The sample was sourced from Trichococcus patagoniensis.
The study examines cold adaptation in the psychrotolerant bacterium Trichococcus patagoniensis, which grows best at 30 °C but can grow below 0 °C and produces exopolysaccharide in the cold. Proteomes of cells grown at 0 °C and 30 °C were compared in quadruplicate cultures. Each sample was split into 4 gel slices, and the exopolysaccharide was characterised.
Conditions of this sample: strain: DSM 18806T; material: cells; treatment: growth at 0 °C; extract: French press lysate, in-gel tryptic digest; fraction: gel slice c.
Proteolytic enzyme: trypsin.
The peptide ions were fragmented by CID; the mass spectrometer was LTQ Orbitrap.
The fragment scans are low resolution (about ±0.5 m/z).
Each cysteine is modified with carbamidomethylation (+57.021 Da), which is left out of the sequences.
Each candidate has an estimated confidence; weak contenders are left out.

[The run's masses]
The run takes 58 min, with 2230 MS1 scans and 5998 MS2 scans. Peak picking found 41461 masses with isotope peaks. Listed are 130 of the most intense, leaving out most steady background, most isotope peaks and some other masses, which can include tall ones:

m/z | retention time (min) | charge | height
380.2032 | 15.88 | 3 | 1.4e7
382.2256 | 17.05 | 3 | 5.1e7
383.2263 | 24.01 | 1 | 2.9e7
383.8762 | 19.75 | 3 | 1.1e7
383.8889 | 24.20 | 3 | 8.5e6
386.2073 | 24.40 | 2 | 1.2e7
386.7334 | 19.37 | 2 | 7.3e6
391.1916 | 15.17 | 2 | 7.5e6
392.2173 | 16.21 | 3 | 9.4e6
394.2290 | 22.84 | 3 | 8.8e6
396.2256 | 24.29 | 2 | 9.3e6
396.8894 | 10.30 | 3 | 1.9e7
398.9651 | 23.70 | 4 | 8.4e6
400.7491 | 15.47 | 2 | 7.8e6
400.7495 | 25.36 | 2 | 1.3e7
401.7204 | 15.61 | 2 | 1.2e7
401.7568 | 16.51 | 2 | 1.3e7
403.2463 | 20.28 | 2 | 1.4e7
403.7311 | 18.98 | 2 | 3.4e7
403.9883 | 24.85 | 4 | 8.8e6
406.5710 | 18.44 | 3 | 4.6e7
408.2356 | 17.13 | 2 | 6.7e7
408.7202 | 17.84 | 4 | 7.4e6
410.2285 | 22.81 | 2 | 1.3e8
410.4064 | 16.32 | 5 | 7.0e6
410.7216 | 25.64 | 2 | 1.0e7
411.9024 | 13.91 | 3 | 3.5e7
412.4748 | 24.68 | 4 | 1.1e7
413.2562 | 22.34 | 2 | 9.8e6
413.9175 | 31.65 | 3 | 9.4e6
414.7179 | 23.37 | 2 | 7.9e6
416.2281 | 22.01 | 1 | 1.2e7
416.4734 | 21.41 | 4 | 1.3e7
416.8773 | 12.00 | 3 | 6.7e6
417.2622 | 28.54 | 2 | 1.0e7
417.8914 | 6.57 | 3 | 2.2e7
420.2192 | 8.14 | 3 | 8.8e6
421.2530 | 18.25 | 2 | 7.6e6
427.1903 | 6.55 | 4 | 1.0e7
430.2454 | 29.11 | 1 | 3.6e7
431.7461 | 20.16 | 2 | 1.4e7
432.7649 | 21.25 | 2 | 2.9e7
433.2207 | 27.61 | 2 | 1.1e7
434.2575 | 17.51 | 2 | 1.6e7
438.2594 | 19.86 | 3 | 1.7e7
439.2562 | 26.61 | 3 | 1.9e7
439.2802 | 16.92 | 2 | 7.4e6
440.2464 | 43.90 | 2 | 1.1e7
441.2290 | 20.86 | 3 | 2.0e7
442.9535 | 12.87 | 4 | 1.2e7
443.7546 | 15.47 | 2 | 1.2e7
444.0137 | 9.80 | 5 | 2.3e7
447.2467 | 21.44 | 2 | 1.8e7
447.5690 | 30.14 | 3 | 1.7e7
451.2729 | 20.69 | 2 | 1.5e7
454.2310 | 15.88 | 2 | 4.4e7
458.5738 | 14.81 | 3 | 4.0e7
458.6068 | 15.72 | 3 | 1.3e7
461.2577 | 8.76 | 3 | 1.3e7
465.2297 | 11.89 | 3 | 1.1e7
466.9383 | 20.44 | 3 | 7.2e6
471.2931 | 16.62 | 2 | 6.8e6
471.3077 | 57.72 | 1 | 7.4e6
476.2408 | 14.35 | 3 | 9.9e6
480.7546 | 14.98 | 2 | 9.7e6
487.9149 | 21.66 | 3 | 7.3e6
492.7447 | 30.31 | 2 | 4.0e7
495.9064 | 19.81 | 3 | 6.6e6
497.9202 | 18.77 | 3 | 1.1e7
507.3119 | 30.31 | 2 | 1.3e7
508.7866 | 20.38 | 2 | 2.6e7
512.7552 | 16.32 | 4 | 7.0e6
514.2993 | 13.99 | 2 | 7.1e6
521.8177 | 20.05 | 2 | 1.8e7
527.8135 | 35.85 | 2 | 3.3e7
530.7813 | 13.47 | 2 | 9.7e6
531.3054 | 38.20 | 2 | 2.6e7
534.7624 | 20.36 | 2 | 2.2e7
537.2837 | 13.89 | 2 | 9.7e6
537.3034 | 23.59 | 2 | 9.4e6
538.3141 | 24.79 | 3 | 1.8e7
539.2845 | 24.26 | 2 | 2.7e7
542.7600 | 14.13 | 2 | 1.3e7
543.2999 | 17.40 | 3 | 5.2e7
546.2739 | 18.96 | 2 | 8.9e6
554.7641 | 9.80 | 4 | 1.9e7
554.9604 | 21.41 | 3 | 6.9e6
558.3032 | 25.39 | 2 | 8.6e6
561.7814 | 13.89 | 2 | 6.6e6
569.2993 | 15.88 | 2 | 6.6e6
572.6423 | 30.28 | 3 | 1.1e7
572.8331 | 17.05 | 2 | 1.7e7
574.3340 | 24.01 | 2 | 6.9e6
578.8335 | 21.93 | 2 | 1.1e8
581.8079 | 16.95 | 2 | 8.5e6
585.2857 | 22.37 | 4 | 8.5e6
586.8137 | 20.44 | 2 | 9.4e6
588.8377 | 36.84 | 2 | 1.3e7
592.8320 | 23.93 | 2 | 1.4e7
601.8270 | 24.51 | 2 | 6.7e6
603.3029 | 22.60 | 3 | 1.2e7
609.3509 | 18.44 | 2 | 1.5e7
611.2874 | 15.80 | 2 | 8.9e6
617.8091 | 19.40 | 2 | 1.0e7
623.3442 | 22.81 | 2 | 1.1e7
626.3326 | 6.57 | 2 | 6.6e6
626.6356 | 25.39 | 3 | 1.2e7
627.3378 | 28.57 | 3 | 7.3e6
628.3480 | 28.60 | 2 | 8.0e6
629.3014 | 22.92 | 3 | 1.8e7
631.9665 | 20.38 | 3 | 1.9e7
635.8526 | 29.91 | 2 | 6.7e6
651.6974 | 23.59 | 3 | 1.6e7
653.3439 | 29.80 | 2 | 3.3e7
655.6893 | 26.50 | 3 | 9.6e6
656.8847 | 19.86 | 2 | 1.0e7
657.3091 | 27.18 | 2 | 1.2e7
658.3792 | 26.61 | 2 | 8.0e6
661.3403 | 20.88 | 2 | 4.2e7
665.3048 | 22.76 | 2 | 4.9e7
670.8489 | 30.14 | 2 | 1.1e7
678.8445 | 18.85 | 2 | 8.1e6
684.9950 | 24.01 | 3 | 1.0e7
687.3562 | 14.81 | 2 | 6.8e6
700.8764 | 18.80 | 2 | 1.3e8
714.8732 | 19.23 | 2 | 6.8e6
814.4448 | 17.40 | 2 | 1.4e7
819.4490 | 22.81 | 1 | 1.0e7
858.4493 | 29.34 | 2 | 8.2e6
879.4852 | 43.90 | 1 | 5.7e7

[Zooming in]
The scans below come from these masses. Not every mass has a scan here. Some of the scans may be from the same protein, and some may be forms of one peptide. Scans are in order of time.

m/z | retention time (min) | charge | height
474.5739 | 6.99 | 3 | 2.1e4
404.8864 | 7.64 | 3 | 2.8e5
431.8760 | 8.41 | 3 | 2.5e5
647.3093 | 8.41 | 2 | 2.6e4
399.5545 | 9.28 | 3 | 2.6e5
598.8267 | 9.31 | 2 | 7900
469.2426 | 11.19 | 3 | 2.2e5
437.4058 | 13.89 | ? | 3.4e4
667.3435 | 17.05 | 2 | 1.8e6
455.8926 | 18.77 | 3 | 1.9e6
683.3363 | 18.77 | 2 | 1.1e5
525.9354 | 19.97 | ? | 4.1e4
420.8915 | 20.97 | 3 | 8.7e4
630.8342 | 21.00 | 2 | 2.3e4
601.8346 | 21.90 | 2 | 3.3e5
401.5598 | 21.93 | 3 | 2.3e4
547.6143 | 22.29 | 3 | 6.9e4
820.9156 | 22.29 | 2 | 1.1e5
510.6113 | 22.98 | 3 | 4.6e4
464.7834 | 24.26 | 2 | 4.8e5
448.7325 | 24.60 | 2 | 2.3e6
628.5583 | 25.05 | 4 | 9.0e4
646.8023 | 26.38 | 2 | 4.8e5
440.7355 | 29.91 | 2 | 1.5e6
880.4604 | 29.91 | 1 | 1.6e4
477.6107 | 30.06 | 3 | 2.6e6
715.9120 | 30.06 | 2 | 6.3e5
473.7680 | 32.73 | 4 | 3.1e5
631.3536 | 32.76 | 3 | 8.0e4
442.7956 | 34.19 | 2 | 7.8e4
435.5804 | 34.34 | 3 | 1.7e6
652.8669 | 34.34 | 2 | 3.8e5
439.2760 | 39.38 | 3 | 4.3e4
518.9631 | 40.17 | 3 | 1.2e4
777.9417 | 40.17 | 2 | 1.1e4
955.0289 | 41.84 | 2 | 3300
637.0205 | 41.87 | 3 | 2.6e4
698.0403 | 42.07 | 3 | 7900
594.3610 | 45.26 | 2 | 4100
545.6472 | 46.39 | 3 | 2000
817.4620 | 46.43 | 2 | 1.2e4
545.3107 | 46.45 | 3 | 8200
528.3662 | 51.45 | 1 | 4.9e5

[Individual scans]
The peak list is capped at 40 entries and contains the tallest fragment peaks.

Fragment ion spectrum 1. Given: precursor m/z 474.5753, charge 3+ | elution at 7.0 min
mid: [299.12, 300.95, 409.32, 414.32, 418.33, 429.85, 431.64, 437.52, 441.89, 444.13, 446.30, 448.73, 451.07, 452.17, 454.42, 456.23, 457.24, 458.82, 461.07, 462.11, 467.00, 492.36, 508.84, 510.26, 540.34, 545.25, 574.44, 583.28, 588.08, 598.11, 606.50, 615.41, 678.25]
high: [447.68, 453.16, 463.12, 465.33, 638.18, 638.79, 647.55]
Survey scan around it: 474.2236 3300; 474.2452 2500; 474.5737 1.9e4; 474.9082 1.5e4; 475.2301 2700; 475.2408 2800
Assignment: KQEETQM[+15.9949]LDRK, almost certain
Identified fragments: 418.33 is y3, 446.30 is b7^2+, 454.42 is y7^2+, 583.28 is y9^2+, 638.18 is b10^2+, 647.55 is y10^2+, 678.25 is y5

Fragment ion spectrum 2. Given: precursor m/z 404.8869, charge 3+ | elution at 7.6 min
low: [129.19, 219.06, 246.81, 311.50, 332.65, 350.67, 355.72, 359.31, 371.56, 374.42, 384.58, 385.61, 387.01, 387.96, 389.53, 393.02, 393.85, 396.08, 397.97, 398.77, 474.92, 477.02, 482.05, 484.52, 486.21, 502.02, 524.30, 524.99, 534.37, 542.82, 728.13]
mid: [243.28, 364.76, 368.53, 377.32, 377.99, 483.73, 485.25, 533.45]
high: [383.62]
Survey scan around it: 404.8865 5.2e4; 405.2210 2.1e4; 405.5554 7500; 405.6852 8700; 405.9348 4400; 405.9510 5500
Assignment: M[+15.9949]VTKDHPQIK, almost certain
Identified fragments: 243.28 is y4^2+ or b6^3+, 246.81 is b2, 311.50 is y5^2+, 364.76 is b6^2+, 483.73 is y8^2+, 485.25 is y4, 486.21 is y4 13C, 533.45 is y9^2+ or b9^2+, 728.13 is b6

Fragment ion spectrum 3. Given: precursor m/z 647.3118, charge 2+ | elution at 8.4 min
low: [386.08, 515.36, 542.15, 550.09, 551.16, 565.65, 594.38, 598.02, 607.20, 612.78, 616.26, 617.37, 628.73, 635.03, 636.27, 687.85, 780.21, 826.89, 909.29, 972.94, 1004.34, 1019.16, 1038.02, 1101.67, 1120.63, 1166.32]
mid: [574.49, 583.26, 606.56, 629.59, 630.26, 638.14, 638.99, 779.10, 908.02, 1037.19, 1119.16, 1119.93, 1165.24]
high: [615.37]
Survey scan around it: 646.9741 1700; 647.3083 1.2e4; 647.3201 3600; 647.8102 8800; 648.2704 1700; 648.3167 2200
Assignment: KQEETQM[+15.9949]LDR, almost certain
Identified fragments: 550.09 is y4, 583.26 is y9^2+, 598.02 is b5-H2O, 638.14 is prec-H2O^2+, 779.10 is y6, 780.21 is y6 13C, 908.02 is y7, 1004.34 is b8, 1019.16 is y8-H2O, 1037.19 is y8, 1038.02 is y8 13C, 1119.16 is b9, 1165.24 is y9, 1166.32 is y9 13C

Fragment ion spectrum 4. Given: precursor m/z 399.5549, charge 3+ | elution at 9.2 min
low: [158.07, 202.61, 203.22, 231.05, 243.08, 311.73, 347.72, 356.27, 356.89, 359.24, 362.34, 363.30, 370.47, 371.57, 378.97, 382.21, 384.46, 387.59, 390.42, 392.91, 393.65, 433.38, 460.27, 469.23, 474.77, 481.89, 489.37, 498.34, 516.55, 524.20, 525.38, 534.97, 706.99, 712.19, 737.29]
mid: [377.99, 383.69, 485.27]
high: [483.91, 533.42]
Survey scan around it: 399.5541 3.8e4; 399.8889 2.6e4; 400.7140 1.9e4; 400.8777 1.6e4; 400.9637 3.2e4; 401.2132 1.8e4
Compared with scan 2, the neutral mass is about 16.00 Da lighter. Shared peaks include that scan's y4, y5^2+ and y8^2+. Moved by the same mass: that scan's b2 to 231.05, b6 to 712.19.
Assignment: MVTKDHPQIK, almost certain
Identified fragments: 203.22 is a2, 231.05 is b2, 243.08 is y2-NH3 or y4^2+, 311.73 is y5^2+, 433.38 is y7^2+, 469.23 is b8^2+, 483.91 is y8^2+, 485.27 is y4, 524.20 is y9-H2O^2+, 533.42 is y9^2+, 712.19 is b6, 737.29 is y6

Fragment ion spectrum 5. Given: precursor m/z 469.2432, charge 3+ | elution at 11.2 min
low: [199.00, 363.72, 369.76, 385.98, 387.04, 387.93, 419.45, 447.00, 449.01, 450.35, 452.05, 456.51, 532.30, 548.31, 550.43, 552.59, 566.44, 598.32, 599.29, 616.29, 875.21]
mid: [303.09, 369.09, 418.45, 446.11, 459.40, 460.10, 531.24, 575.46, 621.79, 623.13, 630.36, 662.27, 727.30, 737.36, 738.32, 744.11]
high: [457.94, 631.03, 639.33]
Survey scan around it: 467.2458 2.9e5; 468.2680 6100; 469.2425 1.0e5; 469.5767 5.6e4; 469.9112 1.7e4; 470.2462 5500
Relative to scan 1, this peptide measures about 16.00 Da lighter. Shifted by that mass, divided by the ion's charge: scan 1's b10^2+ to 630.36, y5 to 662.27, y7^2+ to 446.11, y9^2+ to 575.46, y10^2+ to 639.33.
Assignment: KQEETQMLDRK, almost certain
Identified fragments: 303.09 is y2, 363.72 is b6-H2O^2+, 369.09 is b3-NH3, 385.98 is b3, 446.11 is y7^2+, 531.24 is y4, 532.30 is y4 13C, 575.46 is y9^2+, 598.32 is b5-H2O, 616.29 is b5, 621.79 is b10-NH3^2+ or b10-H2O^2+, 630.36 is b10^2+, 639.33 is y10^2+, 662.27 is y5, 744.11 is b6, 875.21 is b7

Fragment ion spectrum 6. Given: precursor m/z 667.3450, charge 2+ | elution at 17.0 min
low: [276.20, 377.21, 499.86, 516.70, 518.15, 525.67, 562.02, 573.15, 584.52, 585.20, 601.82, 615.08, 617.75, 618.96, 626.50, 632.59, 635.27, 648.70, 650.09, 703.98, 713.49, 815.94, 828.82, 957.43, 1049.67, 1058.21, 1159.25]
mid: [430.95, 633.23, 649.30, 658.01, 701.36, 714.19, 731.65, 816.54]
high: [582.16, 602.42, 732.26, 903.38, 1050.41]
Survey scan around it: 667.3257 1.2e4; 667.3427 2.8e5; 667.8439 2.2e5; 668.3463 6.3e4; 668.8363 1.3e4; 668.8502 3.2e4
Assignment: VAIM[+15.9949]SDVPQTTR, almost certain
Identified fragments: 276.20 is y2, 377.21 is y3, 516.70 is y9-H2O^2+, 518.15 is b5, 525.67 is y9^2+, 582.16 is y10^2+, 585.20 is y5-NH3, 602.42 is y5, 615.08 is b6-H2O, 617.75 is y11^2+, 633.23 is b6, 658.01 is prec-H2O^2+, 701.36 is y6, 714.19 is b7-H2O, 732.26 is b7, 816.54 is y7, 903.38 is y8, 957.43 is b9, 1050.41 is y9

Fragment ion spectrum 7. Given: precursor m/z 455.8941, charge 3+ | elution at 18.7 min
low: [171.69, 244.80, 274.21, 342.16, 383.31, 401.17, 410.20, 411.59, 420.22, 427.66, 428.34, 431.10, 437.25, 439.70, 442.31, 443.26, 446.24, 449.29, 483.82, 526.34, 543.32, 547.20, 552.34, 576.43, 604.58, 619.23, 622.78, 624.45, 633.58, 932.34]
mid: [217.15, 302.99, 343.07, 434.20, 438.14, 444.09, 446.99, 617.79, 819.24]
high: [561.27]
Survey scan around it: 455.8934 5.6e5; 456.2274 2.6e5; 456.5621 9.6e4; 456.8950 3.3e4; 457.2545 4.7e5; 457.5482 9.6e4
Assignment: MIDRESSLMQR, almost certain
Identified fragments: 217.15 is a2, 274.21 is y4^2+, 302.99 is y2, 342.16 is b3-H2O, 343.07 is b3-NH3, 401.17 is b7-H2O^2+, 410.20 is b7^2+, 434.20 is y3, 547.20 is y4, 561.27 is y9^2+, 617.79 is y10^2+, 819.24 is b7, 932.34 is b8

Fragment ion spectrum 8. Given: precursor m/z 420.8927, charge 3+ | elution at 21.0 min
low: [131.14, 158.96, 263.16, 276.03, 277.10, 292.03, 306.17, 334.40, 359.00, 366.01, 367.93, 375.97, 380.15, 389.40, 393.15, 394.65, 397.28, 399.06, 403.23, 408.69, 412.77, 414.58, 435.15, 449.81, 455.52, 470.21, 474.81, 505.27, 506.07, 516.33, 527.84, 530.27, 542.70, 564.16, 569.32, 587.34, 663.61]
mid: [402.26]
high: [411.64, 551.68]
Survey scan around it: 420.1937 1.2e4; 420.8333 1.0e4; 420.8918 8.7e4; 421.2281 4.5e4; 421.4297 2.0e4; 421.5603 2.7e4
Assignment: SAYETAIQLHK, almost certain
Identified fragments: 131.14 is a2, 158.96 is b2, 397.28 is y3, 551.68 is y9^2+, 587.34 is y10^2+

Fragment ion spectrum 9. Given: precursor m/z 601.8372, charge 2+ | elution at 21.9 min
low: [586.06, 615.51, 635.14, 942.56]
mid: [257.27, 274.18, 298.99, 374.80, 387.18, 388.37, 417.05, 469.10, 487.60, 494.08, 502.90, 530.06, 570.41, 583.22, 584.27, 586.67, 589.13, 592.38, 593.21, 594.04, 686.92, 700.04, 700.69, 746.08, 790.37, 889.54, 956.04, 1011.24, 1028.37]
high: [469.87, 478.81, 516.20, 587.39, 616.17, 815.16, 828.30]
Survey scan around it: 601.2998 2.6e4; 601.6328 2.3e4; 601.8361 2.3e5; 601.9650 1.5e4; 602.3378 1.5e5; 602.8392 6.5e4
Assignment: FVQQLAQNVR, almost certain
Identified fragments: 274.18 is y2, 374.80 is b3, 478.81 is y8^2+, 502.90 is b4, 516.20 is y4, 587.39 is y5, 592.38 is prec-H2O^2+, 616.17 is b5, 700.04 is y6, 815.16 is b7, 828.30 is y7, 1011.24 is b9-NH3, 1028.37 is b9

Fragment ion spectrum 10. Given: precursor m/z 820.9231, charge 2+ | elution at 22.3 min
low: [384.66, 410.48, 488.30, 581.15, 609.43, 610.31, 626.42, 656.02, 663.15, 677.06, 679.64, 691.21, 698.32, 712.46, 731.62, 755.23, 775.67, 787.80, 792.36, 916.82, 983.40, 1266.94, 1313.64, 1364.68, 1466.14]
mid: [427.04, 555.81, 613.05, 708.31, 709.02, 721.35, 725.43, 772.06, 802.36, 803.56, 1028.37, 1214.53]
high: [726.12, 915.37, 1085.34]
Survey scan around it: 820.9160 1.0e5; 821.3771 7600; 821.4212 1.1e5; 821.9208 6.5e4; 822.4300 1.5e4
Assignment: AQQVEGLPSNEAIER, almost certain
Identified fragments: 427.04 is b4, 488.30 is y4, 613.05 is b6, 698.32 is a7, 708.31 is b7-H2O, 709.02 is b7-NH3, 721.35 is y13^2+, 726.12 is b7, 915.37 is y8, 1028.37 is y9, 1085.34 is y10, 1214.53 is y11, 1313.64 is y12

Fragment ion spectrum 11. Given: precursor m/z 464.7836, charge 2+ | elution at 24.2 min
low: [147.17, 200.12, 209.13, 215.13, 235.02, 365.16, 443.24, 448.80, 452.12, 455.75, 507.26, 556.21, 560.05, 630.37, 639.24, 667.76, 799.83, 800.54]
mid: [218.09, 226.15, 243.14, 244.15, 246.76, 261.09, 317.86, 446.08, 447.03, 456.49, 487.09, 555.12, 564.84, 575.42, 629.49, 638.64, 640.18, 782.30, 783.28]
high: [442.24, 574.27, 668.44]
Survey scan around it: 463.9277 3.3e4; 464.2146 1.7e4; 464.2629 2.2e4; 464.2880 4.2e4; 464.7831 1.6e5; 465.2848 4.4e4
Assignment: RGLDILNK, highly likely
Identified fragments: 147.17 is y1, 243.14 is y2-H2O, 261.09 is y2, 442.24 is b4, 443.24 is b4 13C, 455.75 is prec-H2O^2+, 487.09 is y4, 555.12 is b5, 556.21 is b5 13C, 668.44 is b6, 782.30 is b7

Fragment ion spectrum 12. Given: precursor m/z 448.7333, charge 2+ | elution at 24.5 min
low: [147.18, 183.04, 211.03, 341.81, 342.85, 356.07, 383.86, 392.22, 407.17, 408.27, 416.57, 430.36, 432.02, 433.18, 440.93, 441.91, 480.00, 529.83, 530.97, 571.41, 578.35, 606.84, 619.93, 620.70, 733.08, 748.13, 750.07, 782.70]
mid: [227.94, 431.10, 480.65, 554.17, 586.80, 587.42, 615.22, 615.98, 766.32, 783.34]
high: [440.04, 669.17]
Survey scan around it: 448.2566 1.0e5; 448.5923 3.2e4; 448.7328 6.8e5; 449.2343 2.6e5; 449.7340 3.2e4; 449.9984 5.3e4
Assignment: LNDFM[+15.9949]LK, almost certain
Identified fragments: 147.18 is y1, 211.03 is b2-NH3, 227.94 is b2, 342.85 is b3, 392.22 is y6^2+, 407.17 is y3, 408.27 is y3 13C, 554.17 is y4, 669.17 is y5, 733.08 is b6-NH3, 750.07 is b6, 766.32 is y6-NH3, 783.34 is y6

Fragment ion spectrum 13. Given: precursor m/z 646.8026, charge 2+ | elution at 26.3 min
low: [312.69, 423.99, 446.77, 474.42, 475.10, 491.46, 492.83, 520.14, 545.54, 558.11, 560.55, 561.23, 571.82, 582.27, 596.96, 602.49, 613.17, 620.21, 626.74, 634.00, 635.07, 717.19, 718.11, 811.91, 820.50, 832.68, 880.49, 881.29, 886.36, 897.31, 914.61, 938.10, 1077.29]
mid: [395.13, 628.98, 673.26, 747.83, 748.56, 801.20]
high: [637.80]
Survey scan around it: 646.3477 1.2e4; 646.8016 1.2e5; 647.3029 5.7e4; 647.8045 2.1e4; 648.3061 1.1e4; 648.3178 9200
Assignment: QSYLQDYGYR, almost certain
Identified fragments: 395.13 is y3, 475.10 is b4-NH3, 558.11 is y4, 620.21 is b5, 637.80 is prec-H2O^2+, 673.26 is y5, 717.19 is b6-H2O, 718.11 is b6-NH3, 801.20 is y6, 880.49 is b7-H2O, 881.29 is b7-NH3, 1077.29 is y8

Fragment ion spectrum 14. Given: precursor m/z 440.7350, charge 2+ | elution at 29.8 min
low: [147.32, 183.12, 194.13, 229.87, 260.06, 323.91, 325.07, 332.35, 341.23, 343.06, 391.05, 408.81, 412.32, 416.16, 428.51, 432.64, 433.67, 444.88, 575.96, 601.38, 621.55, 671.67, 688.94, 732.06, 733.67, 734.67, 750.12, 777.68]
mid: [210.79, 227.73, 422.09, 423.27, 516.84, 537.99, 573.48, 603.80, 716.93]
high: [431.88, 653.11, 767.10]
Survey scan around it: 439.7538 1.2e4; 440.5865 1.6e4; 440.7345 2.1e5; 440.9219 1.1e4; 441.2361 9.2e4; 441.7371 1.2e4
Compared with scan 12, this peptide measures about 16.00 Da lighter. Shared peaks include scan 12's b2 and b3. Shifted by that mass: scan 12's y3 to 391.05, y4 to 537.99, y5 to 653.11, y6 to 767.10.
Assignment: LNDFMLK, almost certain
Identified fragments: 210.79 is b2-NH3, 227.73 is b2, 260.06 is y2, 325.07 is b3-H2O, 343.06 is b3, 391.05 is y3, 431.88 is prec-H2O^2+, 537.99 is y4, 653.11 is y5, 750.12 is y6-NH3, 767.10 is y6

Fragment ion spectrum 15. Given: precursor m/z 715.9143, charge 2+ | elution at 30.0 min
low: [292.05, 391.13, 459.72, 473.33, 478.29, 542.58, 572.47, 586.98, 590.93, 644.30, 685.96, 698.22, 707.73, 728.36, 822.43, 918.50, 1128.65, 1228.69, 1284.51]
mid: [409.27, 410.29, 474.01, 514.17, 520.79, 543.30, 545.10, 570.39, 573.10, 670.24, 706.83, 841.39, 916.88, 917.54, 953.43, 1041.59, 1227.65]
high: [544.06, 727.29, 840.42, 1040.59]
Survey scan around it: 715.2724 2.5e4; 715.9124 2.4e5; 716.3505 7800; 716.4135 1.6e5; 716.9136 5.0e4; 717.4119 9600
Assignment: SGFVSIIGRPNVGK, almost certain
Identified fragments: 292.05 is b3, 391.13 is b4, 478.29 is b5, 514.17 is y5, 520.79 is y10^2+, 570.39 is y11^2+, 573.10 is b6-H2O, 590.93 is b6, 670.24 is y6, 706.83 is prec-H2O^2+, 727.29 is y7, 728.36 is y7 13C, 822.43 is y8-H2O, 840.42 is y8, 841.39 is y8 13C, 917.54 is b9, 918.50 is b9 13C, 953.43 is y9, 1040.59 is y10, 1041.59 is y10 13C, 1128.65 is b11, 1227.65 is b12, 1228.69 is b12 13C, 1284.51 is b13

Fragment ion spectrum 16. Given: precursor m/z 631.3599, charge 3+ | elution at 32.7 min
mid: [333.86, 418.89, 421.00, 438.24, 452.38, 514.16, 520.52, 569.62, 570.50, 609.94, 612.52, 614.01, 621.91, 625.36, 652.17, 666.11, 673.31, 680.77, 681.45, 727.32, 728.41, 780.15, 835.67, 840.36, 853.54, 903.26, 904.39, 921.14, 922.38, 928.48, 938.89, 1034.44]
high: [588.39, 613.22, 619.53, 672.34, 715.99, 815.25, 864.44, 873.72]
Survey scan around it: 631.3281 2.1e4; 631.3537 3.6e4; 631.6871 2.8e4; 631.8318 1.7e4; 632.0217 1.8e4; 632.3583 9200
Relative to scan 15, this peptide measures about 461.24 Da heavier. Shared peaks include that scan's y5, y7 and y8.
Assignment: EGFKSGFVSIIGRPNVGK, highly likely
Identified fragments: 333.86 is b3, 514.16 is y5, 520.52 is y15^3+ or y10^2+, 588.39 is y17^3+, 625.36 is prec-H2O^3+, 672.34 is y13^2+, 680.77 is b13-H2O^2+, 715.99 is y14^2+, 727.32 is y7, 728.41 is y7 13C, 780.15 is y15^2+, 840.36 is y8, 853.54 is y16^2+, 864.44 is b17-H2O^2+, 873.72 is b17^2+, 1034.44 is b10-H2O

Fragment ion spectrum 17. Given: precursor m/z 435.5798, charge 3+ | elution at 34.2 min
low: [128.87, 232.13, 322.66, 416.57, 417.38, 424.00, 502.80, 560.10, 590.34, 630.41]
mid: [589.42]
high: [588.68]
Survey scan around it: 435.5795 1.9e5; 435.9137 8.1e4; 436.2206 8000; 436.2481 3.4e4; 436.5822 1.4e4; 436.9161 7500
Assignment: GAGDNFILEKLK, highly likely
Identified fragments: 416.57 is y11^3+, 588.68 is y10^2+

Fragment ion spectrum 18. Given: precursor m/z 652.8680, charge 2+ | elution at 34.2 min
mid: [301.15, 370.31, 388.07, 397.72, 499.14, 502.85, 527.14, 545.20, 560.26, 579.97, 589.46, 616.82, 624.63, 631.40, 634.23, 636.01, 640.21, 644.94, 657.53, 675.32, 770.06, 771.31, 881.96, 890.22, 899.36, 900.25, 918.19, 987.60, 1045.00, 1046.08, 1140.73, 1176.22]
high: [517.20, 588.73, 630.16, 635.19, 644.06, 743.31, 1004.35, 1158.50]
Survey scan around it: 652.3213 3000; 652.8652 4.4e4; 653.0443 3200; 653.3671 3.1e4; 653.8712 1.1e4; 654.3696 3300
Assignment: GAGDNFILEKLK, almost certain
Identified fragments: 388.07 is y3, 397.72 is b5-NH3, 499.14 is y4-H2O, 502.85 is y8^2+, 517.20 is y4, 560.26 is y9^2+, 588.73 is y10^2+, 630.16 is y5, 644.06 is prec-H2O^2+, 675.32 is b7, 743.31 is y6, 770.06 is b8-H2O, 890.22 is y7, 1004.35 is y8, 1158.50 is b11, 1176.22 is y10

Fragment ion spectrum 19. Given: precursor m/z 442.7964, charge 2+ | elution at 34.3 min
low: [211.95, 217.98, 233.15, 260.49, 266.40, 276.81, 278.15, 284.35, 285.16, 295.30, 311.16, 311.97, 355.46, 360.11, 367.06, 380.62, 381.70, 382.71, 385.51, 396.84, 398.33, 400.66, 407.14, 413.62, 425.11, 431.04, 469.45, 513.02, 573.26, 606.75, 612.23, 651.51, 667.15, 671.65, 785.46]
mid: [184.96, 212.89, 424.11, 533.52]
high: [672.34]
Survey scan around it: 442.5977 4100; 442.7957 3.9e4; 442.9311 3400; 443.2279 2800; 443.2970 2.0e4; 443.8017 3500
Assignment: VLVELLAK, highly likely
Identified fragments: 184.96 is a2, 212.89 is b2, 217.98 is y2, 311.97 is b3, 424.11 is b4-NH3, 573.26 is y5, 667.15 is b6, 672.34 is y6, 785.46 is y7

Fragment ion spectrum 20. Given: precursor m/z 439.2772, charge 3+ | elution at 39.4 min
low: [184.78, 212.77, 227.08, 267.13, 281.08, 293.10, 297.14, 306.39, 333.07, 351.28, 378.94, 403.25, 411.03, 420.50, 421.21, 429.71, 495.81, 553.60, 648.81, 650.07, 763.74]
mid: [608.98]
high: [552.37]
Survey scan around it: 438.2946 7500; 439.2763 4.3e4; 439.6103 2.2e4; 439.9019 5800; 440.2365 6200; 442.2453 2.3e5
Assignment: VLLNAFLIERK, highly likely
Identified fragments: 403.25 is y6^2+, 429.71 is y7-H2O^2+, 495.81 is y8^2+, 552.37 is y9^2+, 608.98 is y10^2+

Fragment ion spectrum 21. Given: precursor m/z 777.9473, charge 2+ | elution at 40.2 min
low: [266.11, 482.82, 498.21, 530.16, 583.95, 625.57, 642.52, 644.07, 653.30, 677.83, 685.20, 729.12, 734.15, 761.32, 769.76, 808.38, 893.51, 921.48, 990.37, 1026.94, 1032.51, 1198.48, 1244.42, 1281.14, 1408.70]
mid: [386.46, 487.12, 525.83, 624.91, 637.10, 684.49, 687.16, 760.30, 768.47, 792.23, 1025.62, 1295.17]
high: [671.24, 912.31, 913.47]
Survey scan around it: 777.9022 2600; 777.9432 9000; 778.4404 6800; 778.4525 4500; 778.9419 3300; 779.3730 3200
Assignment: VSVDELPQSINILK, highly likely
Identified fragments: 487.12 is y4, 530.16 is b5, 624.91 is b6-H2O, 687.16 is y6, 768.47 is prec-H2O^2+, 769.76 is prec-NH3^2+, 912.31 is y8, 913.47 is y8 13C, 1025.62 is y9, 1408.70 is b13

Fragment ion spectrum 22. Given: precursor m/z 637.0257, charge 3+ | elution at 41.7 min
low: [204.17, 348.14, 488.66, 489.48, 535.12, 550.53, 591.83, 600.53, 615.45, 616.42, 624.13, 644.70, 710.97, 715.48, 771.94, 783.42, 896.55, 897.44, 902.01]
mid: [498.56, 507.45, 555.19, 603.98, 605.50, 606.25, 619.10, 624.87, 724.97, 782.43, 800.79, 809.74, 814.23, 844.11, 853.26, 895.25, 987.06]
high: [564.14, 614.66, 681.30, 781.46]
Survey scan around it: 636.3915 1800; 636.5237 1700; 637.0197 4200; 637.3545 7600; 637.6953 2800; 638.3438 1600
Assignment: M[+15.9949]KQSIPITVLTGYLGSGK, almost certain
Identified fragments: 204.17 is y2, 348.14 is y4, 488.66 is y10-H2O^2+, 498.56 is b9-H2O^2+, 507.45 is b9^2+, 555.19 is b10-H2O^2+, 564.14 is b10^2+, 603.98 is b5, 614.66 is b11^2+, 624.13 is y6, 681.30 is y7, 724.97 is b13^2+, 781.46 is b14^2+, 800.79 is b15-H2O^2+, 809.74 is b15^2+, 814.23 is b7, 853.26 is b16^2+, 895.25 is y9, 897.44 is b8-H2O

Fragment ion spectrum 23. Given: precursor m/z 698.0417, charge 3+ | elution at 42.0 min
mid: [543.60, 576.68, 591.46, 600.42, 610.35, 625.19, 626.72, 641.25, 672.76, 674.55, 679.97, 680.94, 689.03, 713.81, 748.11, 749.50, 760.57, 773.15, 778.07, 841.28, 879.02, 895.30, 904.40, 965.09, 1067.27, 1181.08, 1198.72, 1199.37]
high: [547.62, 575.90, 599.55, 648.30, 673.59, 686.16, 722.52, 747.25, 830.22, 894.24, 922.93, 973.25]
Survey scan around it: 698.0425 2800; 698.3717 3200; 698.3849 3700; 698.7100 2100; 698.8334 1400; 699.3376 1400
Assignment: ELQDKNIPFLFVTNNATK, almost certain
Identified fragments: 543.60 is b9^2+, 599.55 is b10^2+, 626.72 is y11^2+, 648.30 is y6, 673.59 is b11^2+, 713.81 is b12-H2O^2+, 722.52 is b12^2+, 747.25 is y7, 748.11 is y7 13C, 773.15 is b13^2+, 830.22 is b14^2+, 841.28 is b7, 894.24 is y8, 895.30 is y8 13C, 922.93 is b16^2+, 973.25 is b17^2+, 1198.72 is b10

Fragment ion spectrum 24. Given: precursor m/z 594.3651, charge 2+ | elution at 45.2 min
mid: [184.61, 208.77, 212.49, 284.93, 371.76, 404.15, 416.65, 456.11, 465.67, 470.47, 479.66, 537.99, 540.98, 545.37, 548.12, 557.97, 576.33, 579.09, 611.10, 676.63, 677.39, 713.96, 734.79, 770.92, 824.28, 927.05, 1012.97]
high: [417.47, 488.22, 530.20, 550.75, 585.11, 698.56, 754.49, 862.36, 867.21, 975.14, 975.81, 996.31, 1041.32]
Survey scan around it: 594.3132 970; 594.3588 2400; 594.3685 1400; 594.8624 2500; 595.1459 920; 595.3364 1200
Assignment: VLLNAFLIER, almost certain
Identified fragments: 417.47 is y3, 488.22 is y8^2+, 530.20 is y4, 585.11 is prec-H2O^2+, 677.39 is y5, 862.36 is y7

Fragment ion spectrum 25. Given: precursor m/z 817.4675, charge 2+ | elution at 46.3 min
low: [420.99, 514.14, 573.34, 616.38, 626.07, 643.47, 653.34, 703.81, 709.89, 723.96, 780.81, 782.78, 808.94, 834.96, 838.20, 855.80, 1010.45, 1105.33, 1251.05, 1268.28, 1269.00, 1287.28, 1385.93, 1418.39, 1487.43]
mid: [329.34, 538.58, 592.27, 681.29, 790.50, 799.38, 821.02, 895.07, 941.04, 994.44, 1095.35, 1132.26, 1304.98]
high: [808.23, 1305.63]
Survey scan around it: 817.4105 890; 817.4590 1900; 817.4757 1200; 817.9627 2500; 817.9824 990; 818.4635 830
Assignment: QSIPITVLTGYLGSGK, almost certain
Identified fragments: 329.34 is b3, 653.34 is y13^2+, 681.29 is y7, 709.89 is y14^2+, 808.23 is prec-H2O^2+, 994.44 is y10, 1010.45 is b10, 1095.35 is y11, 1305.63 is y13

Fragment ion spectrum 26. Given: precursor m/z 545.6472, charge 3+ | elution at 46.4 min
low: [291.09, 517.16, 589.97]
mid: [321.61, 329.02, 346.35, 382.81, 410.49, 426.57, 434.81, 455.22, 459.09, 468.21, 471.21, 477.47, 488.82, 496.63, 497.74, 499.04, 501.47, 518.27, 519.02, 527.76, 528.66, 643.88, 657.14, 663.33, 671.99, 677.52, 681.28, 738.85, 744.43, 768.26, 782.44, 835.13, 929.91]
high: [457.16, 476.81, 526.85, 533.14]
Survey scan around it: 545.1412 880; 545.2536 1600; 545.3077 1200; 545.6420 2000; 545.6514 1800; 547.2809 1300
Assignment: QSIPITVLTGYLGSGK via the M+1 peak, more likely than not
Identified fragments: 291.09 is y3, 329.02 is b3, 477.47 is b9^2+, 643.88 is b12^2+, 663.33 is y7-H2O or b13-H2O^2+, 681.28 is y7, 744.43 is b15^2+ or y15-H2O^2+, 782.44 is y8

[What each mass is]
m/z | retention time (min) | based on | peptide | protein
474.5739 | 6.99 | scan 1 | KQEETQM[+15.9949]LDRK | Uncharacterized protein YacL (A0A2T5IJJ4)
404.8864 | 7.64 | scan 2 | M[+15.9949]VTKDHPQIK | thiI
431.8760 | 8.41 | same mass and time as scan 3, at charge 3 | KQEETQM[+15.9949]LDR | Uncharacterized protein YacL (A0A2T5IJJ4)
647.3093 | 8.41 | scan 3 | KQEETQM[+15.9949]LDR | Uncharacterized protein YacL (A0A2T5IJJ4)
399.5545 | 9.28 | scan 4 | MVTKDHPQIK | thiI
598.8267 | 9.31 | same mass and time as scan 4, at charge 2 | MVTKDHPQIK | thiI
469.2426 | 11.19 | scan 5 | KQEETQMLDRK | Uncharacterized protein YacL (A0A2T5IJJ4)
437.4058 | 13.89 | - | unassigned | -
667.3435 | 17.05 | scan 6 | VAIM[+15.9949]SDVPQTTR | era
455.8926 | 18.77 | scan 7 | MIDRESSLMQR | Nucleic acid-binding protein (A0A2T5IR17)
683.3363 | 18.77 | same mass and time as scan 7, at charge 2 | MIDRESSLMQR | Nucleic acid-binding protein (A0A2T5IR17)
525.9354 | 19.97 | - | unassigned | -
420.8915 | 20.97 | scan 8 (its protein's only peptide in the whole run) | SAYETAIQLHK | 1,2-diacylglycerol-3-alpha-glucose alpha-1,2-glucosyltransferase (A0A2T5IR41) (rests on one peptide)
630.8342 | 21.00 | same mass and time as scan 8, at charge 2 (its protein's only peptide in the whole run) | SAYETAIQLHK | 1,2-diacylglycerol-3-alpha-glucose alpha-1,2-glucosyltransferase (A0A2T5IR41) (rests on one peptide)
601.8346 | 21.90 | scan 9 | FVQQLAQNVR | thiI
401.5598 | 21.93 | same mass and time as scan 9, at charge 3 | FVQQLAQNVR | thiI
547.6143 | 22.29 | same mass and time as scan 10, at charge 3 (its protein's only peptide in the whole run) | AQQVEGLPSNEAIER | Site-specific DNA-methyltransferase (Adenine-specific) (A0A2T5IR87) (rests on one peptide)
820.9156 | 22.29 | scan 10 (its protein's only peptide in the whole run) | AQQVEGLPSNEAIER | Site-specific DNA-methyltransferase (Adenine-specific) (A0A2T5IR87) (rests on one peptide)
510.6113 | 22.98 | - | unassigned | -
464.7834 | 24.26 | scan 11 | RGLDILNK | Uncharacterized protein YacL (A0A2T5IJJ4)
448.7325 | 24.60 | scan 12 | LNDFM[+15.9949]LK | era
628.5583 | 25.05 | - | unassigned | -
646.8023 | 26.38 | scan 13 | QSYLQDYGYR | era
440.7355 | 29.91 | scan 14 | LNDFMLK | era
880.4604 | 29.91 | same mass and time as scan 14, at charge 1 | LNDFMLK | era
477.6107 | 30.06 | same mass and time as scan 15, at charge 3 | SGFVSIIGRPNVGK | era
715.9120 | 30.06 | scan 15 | SGFVSIIGRPNVGK | era
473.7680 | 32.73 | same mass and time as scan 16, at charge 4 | EGFKSGFVSIIGRPNVGK | era
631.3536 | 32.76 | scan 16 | EGFKSGFVSIIGRPNVGK | era
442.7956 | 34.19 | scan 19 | VLVELLAK | thiI
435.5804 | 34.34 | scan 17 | GAGDNFILEKLK | era
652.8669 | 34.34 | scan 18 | GAGDNFILEKLK | era
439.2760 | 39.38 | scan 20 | VLLNAFLIERK | LacI family transcriptional regulator (A0A2T5ID55)
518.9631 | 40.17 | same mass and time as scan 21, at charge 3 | VSVDELPQSINILK | Exopolysaccharide biosynthesis polyprenyl glycosylphosphotransferase (A0A2T5IQ32)
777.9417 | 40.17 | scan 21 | VSVDELPQSINILK | Exopolysaccharide biosynthesis polyprenyl glycosylphosphotransferase (A0A2T5IQ32)
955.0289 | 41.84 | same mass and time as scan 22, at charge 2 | M[+15.9949]KQSIPITVLTGYLGSGK | G3E family GTPase (A0A2T5IQ05)
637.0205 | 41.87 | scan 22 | M[+15.9949]KQSIPITVLTGYLGSGK | G3E family GTPase (A0A2T5IQ05)
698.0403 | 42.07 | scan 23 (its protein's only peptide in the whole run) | ELQDKNIPFLFVTNNATK | 4-nitrophenyl phosphatase (A0A2T5IJ70) (rests on one peptide)
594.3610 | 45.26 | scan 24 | VLLNAFLIER | LacI family transcriptional regulator (A0A2T5ID55)
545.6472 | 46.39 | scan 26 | QSIPITVLTGYLGSGK via the M+1 peak (uncertain) | G3E family GTPase (A0A2T5IQ05), if the peptide is right
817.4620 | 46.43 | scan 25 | QSIPITVLTGYLGSGK | G3E family GTPase (A0A2T5IQ05)
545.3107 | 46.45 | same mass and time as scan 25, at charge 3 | QSIPITVLTGYLGSGK | G3E family GTPase (A0A2T5IQ05)
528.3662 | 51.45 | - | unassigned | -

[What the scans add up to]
- Scans 1, 3, 5 and 11: 3 peptides of Uncharacterized protein YacL (C8U37_11172, A0A2T5IJJ4). These scans cover residues 146-156 and 217-224 of its 364 residues.
- Scans 2, 4, 9 and 19: 3 peptides of Probable tRNA sulfurtransferase (thiI, A0A2T5IR58). These scans cover residues 22-41 and 90-97 of its 404 residues.
- Scans 6, 12, 13, 14, 15, 16, 17 and 18: 6 peptides of GTPase Era (era, A0A2T5IKB9). These scans cover residues 5-22, 34-45, 74-80, 103-114 and 289-298 of its 303 residues.
- Scans 20 and 24: 2 peptides of LacI family transcriptional regulator (C8U37_1203, A0A2T5ID55). These scans cover residues 316-326 of its 328 residues.
- Scans 22 and 25: 2 peptides of G3E family GTPase (C8U37_10210, A0A2T5IQ05). These scans cover residues 1-18 of its 399 residues. Scan 26 may belong here too.